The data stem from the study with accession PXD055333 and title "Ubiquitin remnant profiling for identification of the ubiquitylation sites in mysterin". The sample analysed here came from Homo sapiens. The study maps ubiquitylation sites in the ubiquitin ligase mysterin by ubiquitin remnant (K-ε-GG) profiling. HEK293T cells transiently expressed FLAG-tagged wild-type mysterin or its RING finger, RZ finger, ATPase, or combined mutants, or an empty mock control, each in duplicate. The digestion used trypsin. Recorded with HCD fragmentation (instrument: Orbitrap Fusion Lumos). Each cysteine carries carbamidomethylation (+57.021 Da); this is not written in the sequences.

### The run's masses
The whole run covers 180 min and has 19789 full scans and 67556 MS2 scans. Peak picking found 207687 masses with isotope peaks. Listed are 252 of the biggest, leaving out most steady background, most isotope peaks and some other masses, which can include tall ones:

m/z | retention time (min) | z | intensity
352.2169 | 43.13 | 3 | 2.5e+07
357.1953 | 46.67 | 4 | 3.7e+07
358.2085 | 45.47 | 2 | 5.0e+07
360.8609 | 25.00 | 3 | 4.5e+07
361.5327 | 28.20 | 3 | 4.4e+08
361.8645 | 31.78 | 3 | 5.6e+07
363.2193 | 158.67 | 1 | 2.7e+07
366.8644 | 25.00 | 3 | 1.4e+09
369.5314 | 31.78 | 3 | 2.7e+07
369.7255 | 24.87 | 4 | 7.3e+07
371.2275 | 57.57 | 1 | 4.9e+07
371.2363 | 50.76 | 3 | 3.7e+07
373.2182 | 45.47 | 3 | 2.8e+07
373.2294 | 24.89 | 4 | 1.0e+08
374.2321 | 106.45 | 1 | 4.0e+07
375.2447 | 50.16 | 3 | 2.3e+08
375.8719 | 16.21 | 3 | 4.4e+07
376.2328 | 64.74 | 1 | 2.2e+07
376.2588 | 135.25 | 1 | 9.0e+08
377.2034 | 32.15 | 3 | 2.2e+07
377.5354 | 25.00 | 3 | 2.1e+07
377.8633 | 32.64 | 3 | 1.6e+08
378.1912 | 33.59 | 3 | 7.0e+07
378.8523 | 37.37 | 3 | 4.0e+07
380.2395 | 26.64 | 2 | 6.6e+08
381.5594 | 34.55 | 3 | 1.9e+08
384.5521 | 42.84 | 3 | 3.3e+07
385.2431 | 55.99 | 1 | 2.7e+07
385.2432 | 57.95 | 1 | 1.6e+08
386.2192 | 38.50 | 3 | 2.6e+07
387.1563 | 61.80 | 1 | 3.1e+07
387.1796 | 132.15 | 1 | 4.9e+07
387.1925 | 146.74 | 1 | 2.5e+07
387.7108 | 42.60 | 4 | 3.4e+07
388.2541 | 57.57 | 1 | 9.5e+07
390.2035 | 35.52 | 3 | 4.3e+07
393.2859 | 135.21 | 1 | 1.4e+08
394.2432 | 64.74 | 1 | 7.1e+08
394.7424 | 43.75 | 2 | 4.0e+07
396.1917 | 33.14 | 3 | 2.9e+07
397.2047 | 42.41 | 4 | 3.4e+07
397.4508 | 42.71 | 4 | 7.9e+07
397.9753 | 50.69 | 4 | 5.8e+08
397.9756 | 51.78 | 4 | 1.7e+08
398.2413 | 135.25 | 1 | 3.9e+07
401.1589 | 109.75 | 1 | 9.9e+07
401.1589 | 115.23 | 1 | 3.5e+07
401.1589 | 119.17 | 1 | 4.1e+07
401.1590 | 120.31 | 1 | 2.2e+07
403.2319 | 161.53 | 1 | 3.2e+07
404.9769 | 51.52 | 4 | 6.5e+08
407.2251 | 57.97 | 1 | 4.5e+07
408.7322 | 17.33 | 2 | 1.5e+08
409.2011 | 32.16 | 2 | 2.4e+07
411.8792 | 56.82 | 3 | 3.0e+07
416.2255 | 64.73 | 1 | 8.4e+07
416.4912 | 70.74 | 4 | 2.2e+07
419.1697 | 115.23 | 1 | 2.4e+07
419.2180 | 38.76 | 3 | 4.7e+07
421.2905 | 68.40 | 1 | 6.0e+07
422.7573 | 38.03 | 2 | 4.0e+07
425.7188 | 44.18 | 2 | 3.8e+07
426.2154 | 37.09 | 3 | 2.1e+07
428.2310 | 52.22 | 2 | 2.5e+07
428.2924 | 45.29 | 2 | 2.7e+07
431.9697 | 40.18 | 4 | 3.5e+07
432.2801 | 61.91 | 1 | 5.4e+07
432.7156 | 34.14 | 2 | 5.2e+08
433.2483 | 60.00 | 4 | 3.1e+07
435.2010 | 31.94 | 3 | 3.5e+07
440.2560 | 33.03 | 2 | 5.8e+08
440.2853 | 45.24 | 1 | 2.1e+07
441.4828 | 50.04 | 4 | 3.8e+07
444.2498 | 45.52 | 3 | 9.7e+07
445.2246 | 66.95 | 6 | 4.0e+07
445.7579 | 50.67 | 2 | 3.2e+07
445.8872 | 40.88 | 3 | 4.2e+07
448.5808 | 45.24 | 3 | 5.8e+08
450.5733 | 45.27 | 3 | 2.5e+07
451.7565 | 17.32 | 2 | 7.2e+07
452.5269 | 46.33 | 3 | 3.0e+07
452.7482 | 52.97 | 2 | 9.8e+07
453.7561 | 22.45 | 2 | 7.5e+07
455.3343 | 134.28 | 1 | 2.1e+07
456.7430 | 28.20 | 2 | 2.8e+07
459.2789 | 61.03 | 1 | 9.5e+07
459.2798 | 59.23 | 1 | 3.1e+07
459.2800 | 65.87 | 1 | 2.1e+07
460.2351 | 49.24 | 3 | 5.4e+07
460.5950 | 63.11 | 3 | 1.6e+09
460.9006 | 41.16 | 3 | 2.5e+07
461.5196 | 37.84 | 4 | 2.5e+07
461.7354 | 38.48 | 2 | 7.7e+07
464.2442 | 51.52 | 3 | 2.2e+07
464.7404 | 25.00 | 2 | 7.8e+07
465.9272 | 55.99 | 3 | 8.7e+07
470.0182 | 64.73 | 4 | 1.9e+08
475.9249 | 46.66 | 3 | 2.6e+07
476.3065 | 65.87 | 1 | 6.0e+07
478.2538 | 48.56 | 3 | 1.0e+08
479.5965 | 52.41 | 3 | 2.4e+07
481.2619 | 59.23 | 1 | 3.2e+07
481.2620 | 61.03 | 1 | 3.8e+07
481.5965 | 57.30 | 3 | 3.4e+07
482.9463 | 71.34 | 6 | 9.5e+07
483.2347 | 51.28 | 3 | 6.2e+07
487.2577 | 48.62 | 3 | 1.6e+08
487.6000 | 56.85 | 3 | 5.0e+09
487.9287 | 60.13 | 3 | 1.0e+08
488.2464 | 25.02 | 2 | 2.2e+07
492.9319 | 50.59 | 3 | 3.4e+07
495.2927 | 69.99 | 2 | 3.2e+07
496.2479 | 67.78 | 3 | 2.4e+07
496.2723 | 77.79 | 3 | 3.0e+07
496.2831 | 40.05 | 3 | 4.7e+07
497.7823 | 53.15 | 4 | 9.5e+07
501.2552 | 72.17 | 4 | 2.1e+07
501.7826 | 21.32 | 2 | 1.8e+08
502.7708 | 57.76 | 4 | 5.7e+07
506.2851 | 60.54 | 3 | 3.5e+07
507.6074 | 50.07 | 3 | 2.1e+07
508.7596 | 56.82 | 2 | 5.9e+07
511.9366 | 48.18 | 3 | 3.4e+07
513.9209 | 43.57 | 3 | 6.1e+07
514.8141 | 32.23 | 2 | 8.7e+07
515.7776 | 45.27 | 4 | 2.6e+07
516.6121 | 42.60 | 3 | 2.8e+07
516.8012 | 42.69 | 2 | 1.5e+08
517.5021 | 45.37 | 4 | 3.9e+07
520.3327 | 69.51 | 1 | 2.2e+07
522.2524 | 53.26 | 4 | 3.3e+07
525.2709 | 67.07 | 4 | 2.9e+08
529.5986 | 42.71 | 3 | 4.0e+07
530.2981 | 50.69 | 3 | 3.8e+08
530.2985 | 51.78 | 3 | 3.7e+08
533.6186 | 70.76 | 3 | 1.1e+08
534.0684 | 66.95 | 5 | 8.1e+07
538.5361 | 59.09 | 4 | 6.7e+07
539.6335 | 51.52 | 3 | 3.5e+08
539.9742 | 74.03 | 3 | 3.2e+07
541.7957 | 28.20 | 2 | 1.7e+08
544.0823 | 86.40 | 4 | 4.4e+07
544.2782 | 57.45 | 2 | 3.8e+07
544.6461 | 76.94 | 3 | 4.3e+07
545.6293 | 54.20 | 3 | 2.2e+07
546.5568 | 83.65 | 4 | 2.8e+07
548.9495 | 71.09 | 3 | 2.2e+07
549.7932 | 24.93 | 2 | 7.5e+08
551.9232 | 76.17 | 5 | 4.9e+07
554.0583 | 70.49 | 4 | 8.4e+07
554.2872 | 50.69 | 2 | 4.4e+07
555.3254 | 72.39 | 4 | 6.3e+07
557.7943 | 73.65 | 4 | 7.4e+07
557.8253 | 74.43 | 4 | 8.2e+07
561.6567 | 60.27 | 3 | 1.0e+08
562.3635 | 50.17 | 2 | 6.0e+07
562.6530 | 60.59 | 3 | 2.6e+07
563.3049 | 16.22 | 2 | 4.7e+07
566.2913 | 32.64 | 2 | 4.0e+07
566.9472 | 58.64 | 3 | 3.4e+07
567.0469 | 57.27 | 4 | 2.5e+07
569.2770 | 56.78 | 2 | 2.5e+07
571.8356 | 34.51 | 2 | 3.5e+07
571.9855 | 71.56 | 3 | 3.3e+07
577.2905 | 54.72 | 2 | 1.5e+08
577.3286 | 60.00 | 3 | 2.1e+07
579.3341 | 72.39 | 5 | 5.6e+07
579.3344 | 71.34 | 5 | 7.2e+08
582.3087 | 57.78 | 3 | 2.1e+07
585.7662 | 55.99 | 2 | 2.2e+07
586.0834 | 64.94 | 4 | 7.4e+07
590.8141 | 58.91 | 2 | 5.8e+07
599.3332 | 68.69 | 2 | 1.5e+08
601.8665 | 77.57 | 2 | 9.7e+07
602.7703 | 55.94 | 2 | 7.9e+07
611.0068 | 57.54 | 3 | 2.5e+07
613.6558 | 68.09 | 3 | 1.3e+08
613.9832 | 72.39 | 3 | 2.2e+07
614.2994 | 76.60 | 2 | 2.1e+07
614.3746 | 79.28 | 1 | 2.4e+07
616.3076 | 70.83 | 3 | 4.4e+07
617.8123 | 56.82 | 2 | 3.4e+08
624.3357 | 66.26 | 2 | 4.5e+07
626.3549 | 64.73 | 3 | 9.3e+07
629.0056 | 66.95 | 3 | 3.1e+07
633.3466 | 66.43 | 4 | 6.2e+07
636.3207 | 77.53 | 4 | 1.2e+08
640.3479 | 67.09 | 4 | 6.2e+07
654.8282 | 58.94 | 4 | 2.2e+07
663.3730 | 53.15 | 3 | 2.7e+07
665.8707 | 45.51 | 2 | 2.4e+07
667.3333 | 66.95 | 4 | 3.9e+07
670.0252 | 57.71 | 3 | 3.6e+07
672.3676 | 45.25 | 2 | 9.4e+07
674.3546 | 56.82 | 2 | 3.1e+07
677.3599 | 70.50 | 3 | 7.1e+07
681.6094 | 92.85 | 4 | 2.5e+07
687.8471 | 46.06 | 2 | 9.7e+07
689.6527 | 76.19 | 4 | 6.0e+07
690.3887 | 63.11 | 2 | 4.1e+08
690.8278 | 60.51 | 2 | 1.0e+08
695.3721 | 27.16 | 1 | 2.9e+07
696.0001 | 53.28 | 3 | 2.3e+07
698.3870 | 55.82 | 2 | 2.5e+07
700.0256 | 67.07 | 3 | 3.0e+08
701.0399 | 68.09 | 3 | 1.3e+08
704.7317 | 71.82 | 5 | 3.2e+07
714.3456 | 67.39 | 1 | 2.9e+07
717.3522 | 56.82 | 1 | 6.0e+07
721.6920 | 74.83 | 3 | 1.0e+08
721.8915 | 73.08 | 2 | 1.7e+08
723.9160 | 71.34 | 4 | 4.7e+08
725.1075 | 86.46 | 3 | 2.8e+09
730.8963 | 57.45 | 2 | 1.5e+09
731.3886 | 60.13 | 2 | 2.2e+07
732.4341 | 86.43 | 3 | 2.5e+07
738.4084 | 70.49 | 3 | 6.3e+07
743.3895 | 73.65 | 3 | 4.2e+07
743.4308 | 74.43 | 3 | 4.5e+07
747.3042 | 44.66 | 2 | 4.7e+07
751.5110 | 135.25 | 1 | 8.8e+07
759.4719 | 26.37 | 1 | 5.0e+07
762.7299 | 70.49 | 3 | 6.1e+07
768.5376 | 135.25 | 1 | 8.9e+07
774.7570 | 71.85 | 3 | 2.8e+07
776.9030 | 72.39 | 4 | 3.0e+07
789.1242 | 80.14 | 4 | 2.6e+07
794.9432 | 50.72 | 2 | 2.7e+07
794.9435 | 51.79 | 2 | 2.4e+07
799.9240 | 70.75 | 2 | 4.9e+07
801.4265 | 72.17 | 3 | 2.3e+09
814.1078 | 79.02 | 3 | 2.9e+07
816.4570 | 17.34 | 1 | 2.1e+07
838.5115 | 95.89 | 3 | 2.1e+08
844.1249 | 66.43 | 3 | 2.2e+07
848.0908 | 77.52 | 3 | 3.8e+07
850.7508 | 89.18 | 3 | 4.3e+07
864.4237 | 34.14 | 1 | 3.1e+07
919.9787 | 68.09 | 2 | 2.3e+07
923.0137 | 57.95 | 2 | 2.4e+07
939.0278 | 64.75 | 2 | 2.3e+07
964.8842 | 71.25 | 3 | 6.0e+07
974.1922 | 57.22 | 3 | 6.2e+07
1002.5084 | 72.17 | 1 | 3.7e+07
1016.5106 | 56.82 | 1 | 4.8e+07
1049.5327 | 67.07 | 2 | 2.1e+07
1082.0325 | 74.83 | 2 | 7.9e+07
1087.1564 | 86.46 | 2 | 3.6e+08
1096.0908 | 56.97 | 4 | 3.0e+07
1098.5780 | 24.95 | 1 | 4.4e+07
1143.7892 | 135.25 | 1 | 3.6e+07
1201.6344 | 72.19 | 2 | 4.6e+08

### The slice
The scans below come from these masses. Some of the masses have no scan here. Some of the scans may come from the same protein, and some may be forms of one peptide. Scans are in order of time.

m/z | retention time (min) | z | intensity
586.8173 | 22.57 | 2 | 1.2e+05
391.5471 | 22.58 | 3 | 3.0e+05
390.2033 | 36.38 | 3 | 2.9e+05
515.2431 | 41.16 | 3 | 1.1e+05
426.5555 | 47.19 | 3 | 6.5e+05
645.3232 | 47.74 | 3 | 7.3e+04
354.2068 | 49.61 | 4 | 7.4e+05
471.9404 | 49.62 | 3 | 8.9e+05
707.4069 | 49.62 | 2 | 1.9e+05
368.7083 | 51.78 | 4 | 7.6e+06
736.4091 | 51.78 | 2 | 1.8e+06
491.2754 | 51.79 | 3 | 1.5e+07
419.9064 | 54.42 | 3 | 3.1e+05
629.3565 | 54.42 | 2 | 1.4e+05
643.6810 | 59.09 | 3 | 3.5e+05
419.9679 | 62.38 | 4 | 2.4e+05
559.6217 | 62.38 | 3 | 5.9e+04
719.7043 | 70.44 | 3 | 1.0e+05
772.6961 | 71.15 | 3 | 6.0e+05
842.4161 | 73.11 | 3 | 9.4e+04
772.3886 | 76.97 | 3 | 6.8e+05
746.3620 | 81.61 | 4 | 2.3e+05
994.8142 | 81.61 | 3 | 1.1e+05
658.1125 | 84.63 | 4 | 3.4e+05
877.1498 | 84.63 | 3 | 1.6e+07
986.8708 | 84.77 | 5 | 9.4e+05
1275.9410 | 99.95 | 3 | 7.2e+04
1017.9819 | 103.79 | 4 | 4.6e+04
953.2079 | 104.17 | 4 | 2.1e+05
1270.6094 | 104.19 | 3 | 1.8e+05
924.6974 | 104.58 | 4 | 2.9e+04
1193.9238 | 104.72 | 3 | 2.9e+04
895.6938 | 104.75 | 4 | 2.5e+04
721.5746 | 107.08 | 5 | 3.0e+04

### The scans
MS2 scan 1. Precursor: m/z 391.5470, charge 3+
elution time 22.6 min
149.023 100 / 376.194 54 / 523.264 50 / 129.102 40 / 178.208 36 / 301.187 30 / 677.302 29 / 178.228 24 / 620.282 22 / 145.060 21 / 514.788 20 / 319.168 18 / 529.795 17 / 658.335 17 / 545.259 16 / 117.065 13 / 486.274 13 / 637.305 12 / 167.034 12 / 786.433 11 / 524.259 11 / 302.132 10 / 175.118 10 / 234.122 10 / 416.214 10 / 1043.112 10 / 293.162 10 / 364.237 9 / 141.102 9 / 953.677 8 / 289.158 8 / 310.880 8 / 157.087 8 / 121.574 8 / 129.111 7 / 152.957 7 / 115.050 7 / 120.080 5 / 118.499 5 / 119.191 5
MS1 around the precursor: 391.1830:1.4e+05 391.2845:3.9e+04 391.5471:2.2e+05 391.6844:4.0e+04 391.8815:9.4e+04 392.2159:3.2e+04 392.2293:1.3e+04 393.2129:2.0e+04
What it could be:
1. SGK(+114.04)KLEDGPK - 95%
Protein: Elongation factor 1-alpha 1 (EEF1A1, P68104) (or a close relative)
What each peak is: 301.187 = y3, 416.214 = y4, 545.259 = y5, 658.335 = y6, 786.433 = y7, 514.788 = y8^2, 145.060 = b2, 129.102 = y1-H2O, 117.065 = a2

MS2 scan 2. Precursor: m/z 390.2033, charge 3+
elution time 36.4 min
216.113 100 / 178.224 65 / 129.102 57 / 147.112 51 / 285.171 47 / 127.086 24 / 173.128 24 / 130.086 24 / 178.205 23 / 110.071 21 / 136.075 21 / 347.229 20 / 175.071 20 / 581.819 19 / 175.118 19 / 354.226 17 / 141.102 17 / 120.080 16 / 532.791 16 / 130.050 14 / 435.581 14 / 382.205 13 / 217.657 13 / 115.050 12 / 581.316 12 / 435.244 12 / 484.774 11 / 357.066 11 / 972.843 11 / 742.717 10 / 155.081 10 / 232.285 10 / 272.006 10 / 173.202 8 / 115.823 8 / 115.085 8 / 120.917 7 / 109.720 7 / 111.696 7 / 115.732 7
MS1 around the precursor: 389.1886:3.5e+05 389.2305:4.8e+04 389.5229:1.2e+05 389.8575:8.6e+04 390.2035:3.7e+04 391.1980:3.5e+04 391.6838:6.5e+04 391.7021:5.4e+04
What it could be: no reliable match

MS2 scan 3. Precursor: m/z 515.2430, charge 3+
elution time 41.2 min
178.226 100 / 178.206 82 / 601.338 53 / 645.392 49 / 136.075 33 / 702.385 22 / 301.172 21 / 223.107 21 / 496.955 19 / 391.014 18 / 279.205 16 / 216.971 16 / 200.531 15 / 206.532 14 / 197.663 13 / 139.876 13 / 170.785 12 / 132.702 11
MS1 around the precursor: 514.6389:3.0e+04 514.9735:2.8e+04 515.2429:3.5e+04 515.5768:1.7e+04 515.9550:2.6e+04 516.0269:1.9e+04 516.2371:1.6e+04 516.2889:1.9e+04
What it could be:
1. YSSGGNFETPSK(+114.04)R - 60%
Protein: Occludin (OCLN, Q16625), if the peptide is right
What each peak is: 601.338 = y4, 301.172 = y4^2, 702.385 = y5, 223.107 = a2, 136.075 = imm(Y)

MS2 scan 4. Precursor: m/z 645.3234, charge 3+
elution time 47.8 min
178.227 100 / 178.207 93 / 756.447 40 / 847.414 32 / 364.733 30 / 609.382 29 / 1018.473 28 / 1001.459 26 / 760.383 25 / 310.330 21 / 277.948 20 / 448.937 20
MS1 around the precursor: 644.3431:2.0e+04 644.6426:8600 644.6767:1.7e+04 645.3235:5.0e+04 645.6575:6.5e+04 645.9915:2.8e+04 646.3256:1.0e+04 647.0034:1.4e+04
What it could be:
1. RK(+114.04)PLFCGNSEADQLGK - 90%
Protein: Cyclin-dependent kinase 4 (CDK4, P11802)
What each peak is: 760.383 = y7, 847.414 = y8, 1018.473 = y10, 609.382 = b4, 756.447 = b5, 1001.459 = y10-NH3

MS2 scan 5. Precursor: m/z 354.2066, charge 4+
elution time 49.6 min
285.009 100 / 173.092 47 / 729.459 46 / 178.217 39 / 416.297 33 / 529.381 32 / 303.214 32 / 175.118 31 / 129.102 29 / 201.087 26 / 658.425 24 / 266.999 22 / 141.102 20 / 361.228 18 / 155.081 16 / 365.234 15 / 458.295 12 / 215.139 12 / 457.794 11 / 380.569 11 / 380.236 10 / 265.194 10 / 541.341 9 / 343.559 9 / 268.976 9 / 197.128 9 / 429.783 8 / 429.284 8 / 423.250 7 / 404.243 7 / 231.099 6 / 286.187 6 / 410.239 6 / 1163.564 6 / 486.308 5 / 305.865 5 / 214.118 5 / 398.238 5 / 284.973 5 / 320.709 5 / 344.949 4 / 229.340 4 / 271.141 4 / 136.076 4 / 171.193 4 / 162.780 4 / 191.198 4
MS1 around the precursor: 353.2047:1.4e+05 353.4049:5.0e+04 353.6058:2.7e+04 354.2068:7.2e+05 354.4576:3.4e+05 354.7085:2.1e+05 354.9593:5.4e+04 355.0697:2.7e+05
What it could be:
1. AEELK(+114.04)AELLKR - 99%
Protein: STAM-binding protein (STAMBP, O95630)
What each peak is: 175.118 = y1, 303.214 = y2, 416.297 = y3, 529.381 = y4, 265.194 = y4^2, 658.425 = y5, 729.459 = y6, 365.234 = y6^2, 201.087 = b2, 286.187 = y2-NH3, 320.709 = y5-H2O^2, 173.092 = a2

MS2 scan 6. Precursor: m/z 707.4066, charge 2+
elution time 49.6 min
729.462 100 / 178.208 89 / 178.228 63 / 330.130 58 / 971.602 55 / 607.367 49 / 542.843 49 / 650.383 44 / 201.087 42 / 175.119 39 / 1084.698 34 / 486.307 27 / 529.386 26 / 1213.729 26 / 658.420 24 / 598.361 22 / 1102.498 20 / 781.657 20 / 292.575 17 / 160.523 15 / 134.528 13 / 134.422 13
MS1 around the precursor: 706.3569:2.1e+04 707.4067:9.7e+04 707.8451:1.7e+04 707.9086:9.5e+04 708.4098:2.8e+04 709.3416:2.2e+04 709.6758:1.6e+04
Same neutral mass as scan 5, at another charge and at about the same time. The peaks in common include that scan's b2, y1, y4, y5 and y6.
What it could be:
1. AEELK(+114.04)AELLKR - 99%
Protein: STAM-binding protein (STAMBP, O95630)
What each peak is: 175.119 = y1, 529.386 = y4, 658.420 = y5, 729.462 = y6, 971.602 = y7, 486.307 = y7^2, 542.843 = y8^2, 1213.729 = y9, 607.367 = y9^2, 201.087 = b2, 330.130 = b3, 598.361 = y9-H2O^2

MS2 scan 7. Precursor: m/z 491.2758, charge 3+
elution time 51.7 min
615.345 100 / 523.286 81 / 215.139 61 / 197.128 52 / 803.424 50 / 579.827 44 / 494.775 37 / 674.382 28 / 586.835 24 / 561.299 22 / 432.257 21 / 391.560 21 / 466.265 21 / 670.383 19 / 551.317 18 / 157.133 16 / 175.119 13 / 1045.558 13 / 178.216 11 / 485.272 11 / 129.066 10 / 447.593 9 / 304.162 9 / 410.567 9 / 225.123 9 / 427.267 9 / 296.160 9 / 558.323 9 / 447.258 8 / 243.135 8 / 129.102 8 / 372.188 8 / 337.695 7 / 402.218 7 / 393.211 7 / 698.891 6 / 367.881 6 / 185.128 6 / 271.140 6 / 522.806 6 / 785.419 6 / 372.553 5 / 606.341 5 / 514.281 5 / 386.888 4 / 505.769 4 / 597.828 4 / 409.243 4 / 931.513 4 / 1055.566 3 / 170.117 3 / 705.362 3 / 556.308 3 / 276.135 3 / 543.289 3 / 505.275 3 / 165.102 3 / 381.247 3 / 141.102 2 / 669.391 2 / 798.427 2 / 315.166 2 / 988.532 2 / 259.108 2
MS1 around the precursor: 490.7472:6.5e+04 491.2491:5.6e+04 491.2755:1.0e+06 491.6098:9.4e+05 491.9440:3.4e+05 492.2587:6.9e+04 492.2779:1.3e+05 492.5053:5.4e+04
What it could be:
1. EIALK(+114.04)ELEKER - 99%
Protein: Butyrophilin subfamily 2 member A1 (BTN2A1, Q7KYR7)
What each peak is: 175.119 = y1, 304.162 = y2, 432.257 = y3, 561.299 = y4, 674.382 = y5, 337.695 = y5^2, 803.424 = y6, 402.218 = y6^2, 1045.558 = y7, 523.286 = y7^2, 579.827 = y8^2, 386.888 = y8^3, 615.345 = y9^2, 410.567 = y9^3, 243.135 = b2, 669.391 = b5, 798.427 = b6, 543.289 = y4-H2O, 785.419 = y6-H2O, 393.211 = y6-H2O^2, 514.281 = y7-H2O^2, 606.341 = y9-H2O^2, 225.123 = b2-H2O, 296.160 = b3-H2O, 409.243 = b4-H2O, 447.258 = b7-H2O^2, 215.139 = a2, 485.272 = parent-H2O^3, 157.133 = int. IA-CO, 185.128 = int. IA, 372.188 = int. K(+114.04)E, 427.267 = int. ALK(+114.04), 556.308 = int. ALK(+114.04)E

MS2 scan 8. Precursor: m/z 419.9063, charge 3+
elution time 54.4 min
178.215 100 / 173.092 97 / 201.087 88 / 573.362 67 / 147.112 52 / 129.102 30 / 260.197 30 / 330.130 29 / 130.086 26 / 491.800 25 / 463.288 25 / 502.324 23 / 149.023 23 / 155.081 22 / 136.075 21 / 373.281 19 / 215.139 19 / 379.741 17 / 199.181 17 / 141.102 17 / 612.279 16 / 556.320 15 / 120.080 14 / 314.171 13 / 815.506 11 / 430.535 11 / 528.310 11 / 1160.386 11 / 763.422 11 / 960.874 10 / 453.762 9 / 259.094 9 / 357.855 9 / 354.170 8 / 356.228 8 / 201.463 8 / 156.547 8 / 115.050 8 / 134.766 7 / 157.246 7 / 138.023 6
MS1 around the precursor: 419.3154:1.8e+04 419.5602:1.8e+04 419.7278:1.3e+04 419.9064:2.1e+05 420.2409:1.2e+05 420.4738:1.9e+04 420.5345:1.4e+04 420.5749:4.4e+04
Against scan 5, this peptide measures about 156.10 Da lighter. Shared peaks include that scan's b2. Moved by the same mass: that scan's y2 to 147.112 (y1 here), y3 to 260.197 (y2 here), y4 to 373.281 (y3 here), y5 to 502.324 (y4 here), y6 to 573.362 (y5 here).
What it could be:
1. AEELK(+114.04)AELLK - 99%
Protein: STAM-binding protein (STAMBP, O95630)
What each peak is: 147.112 = y1, 260.197 = y2, 373.281 = y3, 502.324 = y4, 573.362 = y5, 815.506 = y6, 201.087 = b2, 330.130 = b3, 129.102 = y1-H2O, 130.086 = y1-NH3, 173.092 = a2, 259.094 = int. EE, 314.171 = int. AEL, 356.228 = int. LK(+114.04)

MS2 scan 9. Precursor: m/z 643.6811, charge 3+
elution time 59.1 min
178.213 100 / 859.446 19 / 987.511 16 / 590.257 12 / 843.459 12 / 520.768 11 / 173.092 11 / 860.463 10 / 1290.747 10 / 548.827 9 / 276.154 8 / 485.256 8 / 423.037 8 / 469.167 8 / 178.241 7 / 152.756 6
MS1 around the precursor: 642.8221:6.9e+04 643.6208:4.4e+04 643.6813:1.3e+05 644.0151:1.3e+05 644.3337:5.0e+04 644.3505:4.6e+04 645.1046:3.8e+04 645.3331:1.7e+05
What it could be:
1. TAVK(+114.04)ELSVQNQDLIEK - 90%
Protein: Centrosomal protein of 85 kDa (CEP85, Q6P2H3)
What each peak is: 276.154 = y2, 859.446 = y7, 987.511 = y8, 173.092 = b2, 843.459 = b7, 485.256 = y8-H2O^2

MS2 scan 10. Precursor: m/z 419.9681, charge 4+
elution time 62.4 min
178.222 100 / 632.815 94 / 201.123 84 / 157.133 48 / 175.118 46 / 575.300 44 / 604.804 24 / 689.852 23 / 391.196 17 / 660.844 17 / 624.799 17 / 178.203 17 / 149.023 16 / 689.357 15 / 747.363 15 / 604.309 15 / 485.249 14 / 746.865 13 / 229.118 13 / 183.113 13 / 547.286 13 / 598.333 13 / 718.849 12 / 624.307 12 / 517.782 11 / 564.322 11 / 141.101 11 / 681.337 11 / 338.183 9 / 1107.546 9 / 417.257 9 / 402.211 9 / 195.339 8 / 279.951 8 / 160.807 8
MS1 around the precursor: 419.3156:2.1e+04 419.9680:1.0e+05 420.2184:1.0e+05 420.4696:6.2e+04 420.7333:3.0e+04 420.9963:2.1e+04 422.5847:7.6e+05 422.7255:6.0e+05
What it could be:
1. ALDLDDRWQFK(+114.04)R - 99%
Protein: BRCA1-A complex subunit Abraxas 1 (ABRAXAS1, Q6UWZ7)
What each peak is: 175.118 = y1, 417.257 = y2, 564.322 = y3, 517.782 = y6^2, 575.300 = y7^2, 632.815 = y8^2, 689.357 = y9^2, 746.865 = y10^2, 402.211 = y11^4, 338.183 = y4-NH3^2, 624.307 = y8-NH3^2, 391.196 = b7-H2O^2, 157.133 = a2, 201.123 = int. LD-CO, 229.118 = int. LD, 689.852 = y9^2+i, 747.363 = y10^2+i

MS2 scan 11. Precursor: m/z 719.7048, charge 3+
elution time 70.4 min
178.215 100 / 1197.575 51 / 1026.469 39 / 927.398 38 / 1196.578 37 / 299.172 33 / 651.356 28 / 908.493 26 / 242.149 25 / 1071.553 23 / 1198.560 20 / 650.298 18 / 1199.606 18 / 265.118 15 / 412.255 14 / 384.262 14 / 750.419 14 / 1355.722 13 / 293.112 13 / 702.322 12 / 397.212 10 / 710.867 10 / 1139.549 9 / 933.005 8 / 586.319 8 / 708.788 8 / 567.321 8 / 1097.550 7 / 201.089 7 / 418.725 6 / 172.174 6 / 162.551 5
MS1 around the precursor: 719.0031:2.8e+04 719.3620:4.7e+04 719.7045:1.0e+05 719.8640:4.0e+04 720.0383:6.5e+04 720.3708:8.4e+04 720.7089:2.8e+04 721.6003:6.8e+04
What it could be:
1. YEPVAEIGVGAYGTVYK(+114.04)AR - 90%
Protein: Cyclin-dependent kinase 4 (CDK4, P11802)
What each peak is: 651.356 = y4, 750.419 = y5, 908.493 = y7, 1071.553 = y8, 1199.606 = y10, 1355.722 = y12, 933.005 = y17^2, 293.112 = b2, 265.118 = a2

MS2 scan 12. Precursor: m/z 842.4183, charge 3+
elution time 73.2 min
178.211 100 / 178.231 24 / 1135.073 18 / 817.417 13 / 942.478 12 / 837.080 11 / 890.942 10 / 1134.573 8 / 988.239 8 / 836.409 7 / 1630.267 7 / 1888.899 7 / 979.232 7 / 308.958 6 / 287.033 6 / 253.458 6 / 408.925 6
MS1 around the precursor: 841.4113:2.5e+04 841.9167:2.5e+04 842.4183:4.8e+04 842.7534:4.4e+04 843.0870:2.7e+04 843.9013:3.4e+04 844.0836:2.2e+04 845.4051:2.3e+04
What it could be:
1. EQGSK(+114.04)TFMCTGRPGWLTVSLR - 60%
Protein: Delta(24)-sterol reductase (DHCR24, Q15392), if the peptide is right
What each peak is: 817.417 = y14^2, 890.942 = y15^2, 1134.573 = y19^2, 836.409 = parent-H2O^3, 1135.073 = y19^2+i

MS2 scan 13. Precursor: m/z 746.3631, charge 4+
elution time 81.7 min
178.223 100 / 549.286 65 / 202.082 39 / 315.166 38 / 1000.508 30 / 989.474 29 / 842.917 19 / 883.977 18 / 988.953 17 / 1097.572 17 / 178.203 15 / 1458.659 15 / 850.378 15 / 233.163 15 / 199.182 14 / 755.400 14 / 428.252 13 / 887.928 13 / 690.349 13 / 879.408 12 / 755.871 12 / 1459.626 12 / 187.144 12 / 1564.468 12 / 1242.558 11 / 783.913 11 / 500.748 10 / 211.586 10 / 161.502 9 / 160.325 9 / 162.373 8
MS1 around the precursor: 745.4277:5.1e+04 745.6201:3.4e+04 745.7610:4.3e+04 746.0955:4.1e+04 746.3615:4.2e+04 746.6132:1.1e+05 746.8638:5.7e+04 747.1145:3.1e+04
What it could be:
1. SNILWDK(+114.04)EHIYDEQPPNVEEWVK - 90%
Protein: Occludin (OCLN, Q16625)
What each peak is: 690.349 = y5, 1000.508 = y8, 1097.572 = y9, 549.286 = y9^2, 202.082 = b2, 315.166 = b3, 428.252 = b4, 879.408 = b13^2

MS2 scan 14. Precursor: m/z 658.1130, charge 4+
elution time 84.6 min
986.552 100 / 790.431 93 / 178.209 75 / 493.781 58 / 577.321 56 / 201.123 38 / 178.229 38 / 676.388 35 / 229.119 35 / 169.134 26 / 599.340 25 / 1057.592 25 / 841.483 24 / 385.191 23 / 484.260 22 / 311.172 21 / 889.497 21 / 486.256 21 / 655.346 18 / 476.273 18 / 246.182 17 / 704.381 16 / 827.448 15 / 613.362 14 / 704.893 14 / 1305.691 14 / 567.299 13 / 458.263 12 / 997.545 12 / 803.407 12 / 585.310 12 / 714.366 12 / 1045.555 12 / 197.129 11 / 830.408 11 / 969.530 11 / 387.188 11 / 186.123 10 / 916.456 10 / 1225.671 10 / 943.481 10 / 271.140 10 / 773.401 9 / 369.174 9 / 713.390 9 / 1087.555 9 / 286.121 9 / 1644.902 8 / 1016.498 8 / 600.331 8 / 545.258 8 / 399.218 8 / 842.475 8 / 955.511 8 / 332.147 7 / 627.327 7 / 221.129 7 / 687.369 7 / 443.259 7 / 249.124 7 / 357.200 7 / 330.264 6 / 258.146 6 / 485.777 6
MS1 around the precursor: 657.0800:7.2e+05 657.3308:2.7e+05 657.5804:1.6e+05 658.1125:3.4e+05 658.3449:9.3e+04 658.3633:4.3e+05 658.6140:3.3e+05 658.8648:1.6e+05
What it could be:
1. VETGVLK(+114.04)PGMVVTFAPVNVTTEVK - 99%
Protein: Elongation factor 1-alpha 1 (EEF1A1, P68104) (or a close relative)
What each peak is: 246.182 = y2, 476.273 = y4, 577.321 = y5, 676.388 = y6, 790.431 = y7, 889.497 = y8, 986.552 = y9, 493.781 = y9^2, 1057.592 = y10, 229.119 = b2, 387.188 = b4, 486.256 = b5, 599.340 = b6, 841.483 = b7, 1225.671 = b11, 713.390 = b13^2, 458.263 = y4-H2O, 773.401 = y7-NH3, 969.530 = y9-NH3, 369.174 = b4-H2O, 704.381 = b13-H2O^2, 201.123 = a2, 169.134 = int. PV-CO, 197.129 = int. PV, 221.129 = int. TF-CO, 249.124 = int. TF, 258.146 = int. TGV, 286.121 = int. PGM, 311.172 = int. PVN, 332.147 = int. TTE, 385.191 = int. PGMV, 484.260 = int. PGMVV, 585.310 = int. PGMVVT

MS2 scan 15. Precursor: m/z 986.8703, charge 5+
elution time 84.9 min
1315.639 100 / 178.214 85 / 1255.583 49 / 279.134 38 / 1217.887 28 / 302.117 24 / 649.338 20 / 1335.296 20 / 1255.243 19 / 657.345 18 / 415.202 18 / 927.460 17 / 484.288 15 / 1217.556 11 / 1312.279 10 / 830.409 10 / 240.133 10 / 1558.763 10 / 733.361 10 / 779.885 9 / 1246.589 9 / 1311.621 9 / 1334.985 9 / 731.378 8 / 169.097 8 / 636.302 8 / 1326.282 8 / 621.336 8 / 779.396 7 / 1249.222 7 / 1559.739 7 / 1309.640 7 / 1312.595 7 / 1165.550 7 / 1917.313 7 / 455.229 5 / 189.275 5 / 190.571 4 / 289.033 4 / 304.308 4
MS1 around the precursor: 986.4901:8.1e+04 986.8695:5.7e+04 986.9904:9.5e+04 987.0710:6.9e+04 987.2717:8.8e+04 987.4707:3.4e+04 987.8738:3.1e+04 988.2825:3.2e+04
What it could be: not identified

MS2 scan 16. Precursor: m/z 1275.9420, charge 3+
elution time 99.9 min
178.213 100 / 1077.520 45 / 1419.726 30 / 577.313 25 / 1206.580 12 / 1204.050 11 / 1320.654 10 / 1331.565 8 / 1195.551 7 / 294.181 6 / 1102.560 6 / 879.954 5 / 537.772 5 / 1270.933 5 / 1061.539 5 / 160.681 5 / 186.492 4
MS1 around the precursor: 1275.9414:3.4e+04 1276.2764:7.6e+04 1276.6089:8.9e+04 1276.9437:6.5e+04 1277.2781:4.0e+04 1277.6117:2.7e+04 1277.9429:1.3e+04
What it could be:
1. K(+114.04)IGYNPDTVAFVPISGWNGDNM(+15.99)LEPSANMPWFK - 60%
Protein: Elongation factor 1-alpha 1 (EEF1A1, P68104) (or a close relative), if the peptide is right
What each peak is: 294.181 = y2, 577.313 = y4, 1077.520 = y9, 1204.050 = y21^2, 1102.560 = b9, 1320.654 = b11, 1419.726 = b12

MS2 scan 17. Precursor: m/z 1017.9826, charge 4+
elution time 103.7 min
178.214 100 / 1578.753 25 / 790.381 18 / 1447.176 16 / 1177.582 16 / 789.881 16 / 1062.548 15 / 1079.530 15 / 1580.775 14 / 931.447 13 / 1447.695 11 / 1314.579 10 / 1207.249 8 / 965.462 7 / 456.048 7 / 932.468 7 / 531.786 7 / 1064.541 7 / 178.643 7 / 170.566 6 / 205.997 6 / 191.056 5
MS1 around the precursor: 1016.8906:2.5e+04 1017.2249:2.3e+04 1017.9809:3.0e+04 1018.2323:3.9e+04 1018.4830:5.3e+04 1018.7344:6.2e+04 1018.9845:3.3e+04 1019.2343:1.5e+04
What it could be:
1. IGYNPDTVAFVPISGWNGDNMLEPSANM(+15.99)PWFK(+114.04)GWK - 55%
Protein: Elongation factor 1-alpha 1 (EEF1A1, P68104) (or a close relative), if the peptide is right
What each peak is: 1062.548 = y7, 531.786 = y7^2, 1578.753 = y12, 789.881 = y12^2, 931.447 = b9, 1177.582 = b11, 790.381 = y12^2+i

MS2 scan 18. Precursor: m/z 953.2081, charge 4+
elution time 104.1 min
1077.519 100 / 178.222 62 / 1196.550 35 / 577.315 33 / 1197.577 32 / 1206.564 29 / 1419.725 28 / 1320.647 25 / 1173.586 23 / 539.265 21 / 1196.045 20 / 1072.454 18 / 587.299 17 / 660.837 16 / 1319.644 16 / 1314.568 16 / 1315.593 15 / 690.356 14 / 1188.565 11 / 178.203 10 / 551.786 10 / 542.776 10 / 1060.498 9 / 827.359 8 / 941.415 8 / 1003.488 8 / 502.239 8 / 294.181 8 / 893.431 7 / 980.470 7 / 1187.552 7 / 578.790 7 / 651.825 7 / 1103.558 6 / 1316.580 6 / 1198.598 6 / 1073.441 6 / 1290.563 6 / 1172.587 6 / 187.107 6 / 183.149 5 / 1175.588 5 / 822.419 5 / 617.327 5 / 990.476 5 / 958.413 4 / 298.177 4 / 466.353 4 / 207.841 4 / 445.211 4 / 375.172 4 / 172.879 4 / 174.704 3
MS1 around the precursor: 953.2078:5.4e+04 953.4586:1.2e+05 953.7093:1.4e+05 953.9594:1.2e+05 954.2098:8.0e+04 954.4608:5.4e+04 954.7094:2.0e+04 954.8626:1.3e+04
What it could be:
1. K(+114.04)IGYNPDTVAFVPISGWNGDNMLEPSANMPWFK - 90%
Protein: Elongation factor 1-alpha 1 (EEF1A1, P68104) (or a close relative)
What each peak is: 294.181 = y2, 577.315 = y4, 893.431 = y7, 980.470 = y8, 1077.519 = y9, 539.265 = y9^2, 1206.564 = y10, 1319.644 = y11, 1196.045 = y21^2, 690.356 = b5, 1003.488 = b8, 502.239 = b8^2, 551.786 = b9^2, 1173.586 = b10, 587.299 = b10^2, 1320.647 = b11, 660.837 = b11^2, 1419.725 = b12, 1060.498 = y9-NH3, 1188.565 = y10-H2O, 1187.552 = y21-NH3^2, 542.776 = b9-H2O^2, 578.790 = b10-NH3^2, 651.825 = b11-H2O^2, 298.177 = int. PIS, 1196.550 = y21^2+i

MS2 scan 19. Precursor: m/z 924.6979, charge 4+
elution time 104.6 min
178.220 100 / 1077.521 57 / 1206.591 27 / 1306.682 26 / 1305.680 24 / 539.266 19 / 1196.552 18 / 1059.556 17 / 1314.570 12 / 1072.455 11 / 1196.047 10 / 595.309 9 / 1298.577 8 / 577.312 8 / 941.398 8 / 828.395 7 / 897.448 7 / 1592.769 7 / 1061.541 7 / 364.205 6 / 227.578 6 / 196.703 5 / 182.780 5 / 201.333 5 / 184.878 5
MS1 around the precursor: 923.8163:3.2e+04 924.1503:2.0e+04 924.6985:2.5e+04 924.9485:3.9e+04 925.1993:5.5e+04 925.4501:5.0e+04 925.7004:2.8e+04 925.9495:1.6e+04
Against scan 18, the neutral mass is about 114.04 Da lighter. Shared peaks include that scan's y4, y9, y9^2 and y21^2. Shifted by that mass: scan 18's b10 to 1059.556, b11 to 1206.591, b12 to 1305.680.
What it could be:
1. KIGYNPDTVAFVPISGWNGDNMLEPSANMPWFK - 60%
Protein: Elongation factor 1-alpha 1 (EEF1A1, P68104) (or a close relative), if the peptide is right
What each peak is: 577.312 = y4, 1077.521 = y9, 539.266 = y9^2, 1196.047 = y21^2, 1059.556 = b10, 1206.591 = b11, 1305.680 = b12, 595.309 = b11-NH3^2, 1196.552 = y21^2+i, 1306.682 = b12+i

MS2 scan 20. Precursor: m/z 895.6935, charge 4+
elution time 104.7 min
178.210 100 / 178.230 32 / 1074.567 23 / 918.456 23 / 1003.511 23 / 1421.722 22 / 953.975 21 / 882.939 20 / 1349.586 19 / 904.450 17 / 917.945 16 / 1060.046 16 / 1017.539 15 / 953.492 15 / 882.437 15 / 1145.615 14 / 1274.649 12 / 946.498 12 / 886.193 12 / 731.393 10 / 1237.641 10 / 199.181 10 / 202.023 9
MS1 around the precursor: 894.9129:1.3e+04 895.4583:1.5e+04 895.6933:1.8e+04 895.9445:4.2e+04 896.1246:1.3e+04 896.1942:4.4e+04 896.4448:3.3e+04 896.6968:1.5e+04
What it could be:
1. NMITGTSQADCAVLIVAAGVGEFEAGISK(+114.04)NGQTR - 90%
Protein: Elongation factor 1-alpha 1 (EEF1A1, P68104) (or a close relative)
What each peak is: 904.450 = y7, 1017.539 = y8, 1074.567 = y9, 1145.615 = y10, 1274.649 = y11, 1421.722 = y12, 882.437 = y16^2, 917.945 = y17^2, 953.492 = y18^2, 1349.586 = b13, 882.939 = y16^2+i

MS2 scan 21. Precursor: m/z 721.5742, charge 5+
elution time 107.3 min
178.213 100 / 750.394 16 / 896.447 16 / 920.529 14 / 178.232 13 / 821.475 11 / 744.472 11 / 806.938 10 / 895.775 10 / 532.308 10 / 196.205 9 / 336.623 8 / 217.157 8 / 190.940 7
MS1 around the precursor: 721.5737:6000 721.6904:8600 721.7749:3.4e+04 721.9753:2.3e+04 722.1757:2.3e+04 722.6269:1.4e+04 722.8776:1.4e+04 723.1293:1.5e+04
What it could be:
1. GPRPVQSVVPEMEESGAQLLLEMLTFNPHK(+114.04)R - 60%
Protein: Cyclin-dependent kinase 4 (CDK4, P11802), if the peptide is right
What each peak is: 750.394 = y11^2, 806.938 = y12^2, 821.475 = b8, 920.529 = b9

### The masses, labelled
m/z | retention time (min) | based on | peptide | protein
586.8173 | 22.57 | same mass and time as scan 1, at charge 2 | SGK(+114.04)KLEDGPK | EEF1A1 (or a close relative)
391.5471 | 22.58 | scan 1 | SGK(+114.04)KLEDGPK | EEF1A1 (or a close relative)
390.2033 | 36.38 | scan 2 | not assigned | -
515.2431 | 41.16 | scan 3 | YSSGGNFETPSK(+114.04)R (uncertain) | OCLN, if the peptide is right
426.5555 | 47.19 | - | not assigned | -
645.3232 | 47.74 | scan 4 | RK(+114.04)PLFCGNSEADQLGK | CDK4
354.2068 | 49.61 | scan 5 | AEELK(+114.04)AELLKR | STAMBP
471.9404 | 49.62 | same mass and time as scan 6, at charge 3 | AEELK(+114.04)AELLKR | STAMBP
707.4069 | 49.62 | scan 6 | AEELK(+114.04)AELLKR | STAMBP
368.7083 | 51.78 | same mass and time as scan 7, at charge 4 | EIALK(+114.04)ELEKER | BTN2A1
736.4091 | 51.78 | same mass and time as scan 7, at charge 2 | EIALK(+114.04)ELEKER | BTN2A1
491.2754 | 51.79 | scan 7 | EIALK(+114.04)ELEKER | BTN2A1
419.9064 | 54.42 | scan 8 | AEELK(+114.04)AELLK | STAMBP
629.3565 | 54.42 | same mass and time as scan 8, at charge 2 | AEELK(+114.04)AELLK | STAMBP
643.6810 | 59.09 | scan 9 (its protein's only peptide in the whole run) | TAVK(+114.04)ELSVQNQDLIEK | CEP85 (rests on one peptide)
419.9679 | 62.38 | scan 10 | ALDLDDRWQFK(+114.04)R | ABRAXAS1
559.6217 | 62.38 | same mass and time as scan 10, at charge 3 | ALDLDDRWQFK(+114.04)R | ABRAXAS1
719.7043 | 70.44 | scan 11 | YEPVAEIGVGAYGTVYK(+114.04)AR | CDK4
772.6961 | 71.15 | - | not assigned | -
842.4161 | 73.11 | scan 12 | EQGSK(+114.04)TFMCTGRPGWLTVSLR (uncertain) | DHCR24, if the peptide is right
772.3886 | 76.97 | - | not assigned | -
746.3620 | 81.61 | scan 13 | SNILWDK(+114.04)EHIYDEQPPNVEEWVK | OCLN
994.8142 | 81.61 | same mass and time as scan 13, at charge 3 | SNILWDK(+114.04)EHIYDEQPPNVEEWVK | OCLN
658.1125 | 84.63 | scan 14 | VETGVLK(+114.04)PGMVVTFAPVNVTTEVK | EEF1A1 (or a close relative)
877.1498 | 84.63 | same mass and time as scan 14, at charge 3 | VETGVLK(+114.04)PGMVVTFAPVNVTTEVK | EEF1A1 (or a close relative)
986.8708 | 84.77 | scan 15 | not assigned | -
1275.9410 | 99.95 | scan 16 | K(+114.04)IGYNPDTVAFVPISGWNGDNM(+15.99)LEPSANMPWFK (uncertain) | EEF1A1 (or a close relative), if the peptide is right
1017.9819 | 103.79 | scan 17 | IGYNPDTVAFVPISGWNGDNMLEPSANM(+15.99)PWFK(+114.04)GWK (uncertain) | EEF1A1 (or a close relative), if the peptide is right
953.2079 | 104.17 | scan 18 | K(+114.04)IGYNPDTVAFVPISGWNGDNMLEPSANMPWFK | EEF1A1 (or a close relative)
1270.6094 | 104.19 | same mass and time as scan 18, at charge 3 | K(+114.04)IGYNPDTVAFVPISGWNGDNMLEPSANMPWFK | EEF1A1 (or a close relative)
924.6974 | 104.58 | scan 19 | KIGYNPDTVAFVPISGWNGDNMLEPSANMPWFK (uncertain) | EEF1A1 (or a close relative), if the peptide is right
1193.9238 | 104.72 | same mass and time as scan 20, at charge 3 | NMITGTSQADCAVLIVAAGVGEFEAGISK(+114.04)NGQTR | EEF1A1 (or a close relative)
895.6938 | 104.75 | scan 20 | NMITGTSQADCAVLIVAAGVGEFEAGISK(+114.04)NGQTR | EEF1A1 (or a close relative)
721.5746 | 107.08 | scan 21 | GPRPVQSVVPEMEESGAQLLLEMLTFNPHK(+114.04)R (uncertain) | CDK4, if the peptide is right

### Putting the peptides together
- Scans 1, 14, 18 and 20: 4 peptides of Elongation factor 1-alpha 1 (EEF1A1, P68104). These scans cover residues 101-134, 180-212, 267-290 and 383-392 of its 462 residues. Each could also come from a close relative. Scans 16, 17 and 19 may belong here too.
- Scans 4 and 11: 2 peptides of Cyclin-dependent kinase 4 (CDK4, P11802). These scans cover residues 6-24 and 210-225 of its 303 residues. Scan 21 may belong here too.
- Scans 5, 6 and 8: 2 peptides of STAM-binding protein (STAMBP, O95630). These scans cover residues 103-113 of its 424 residues.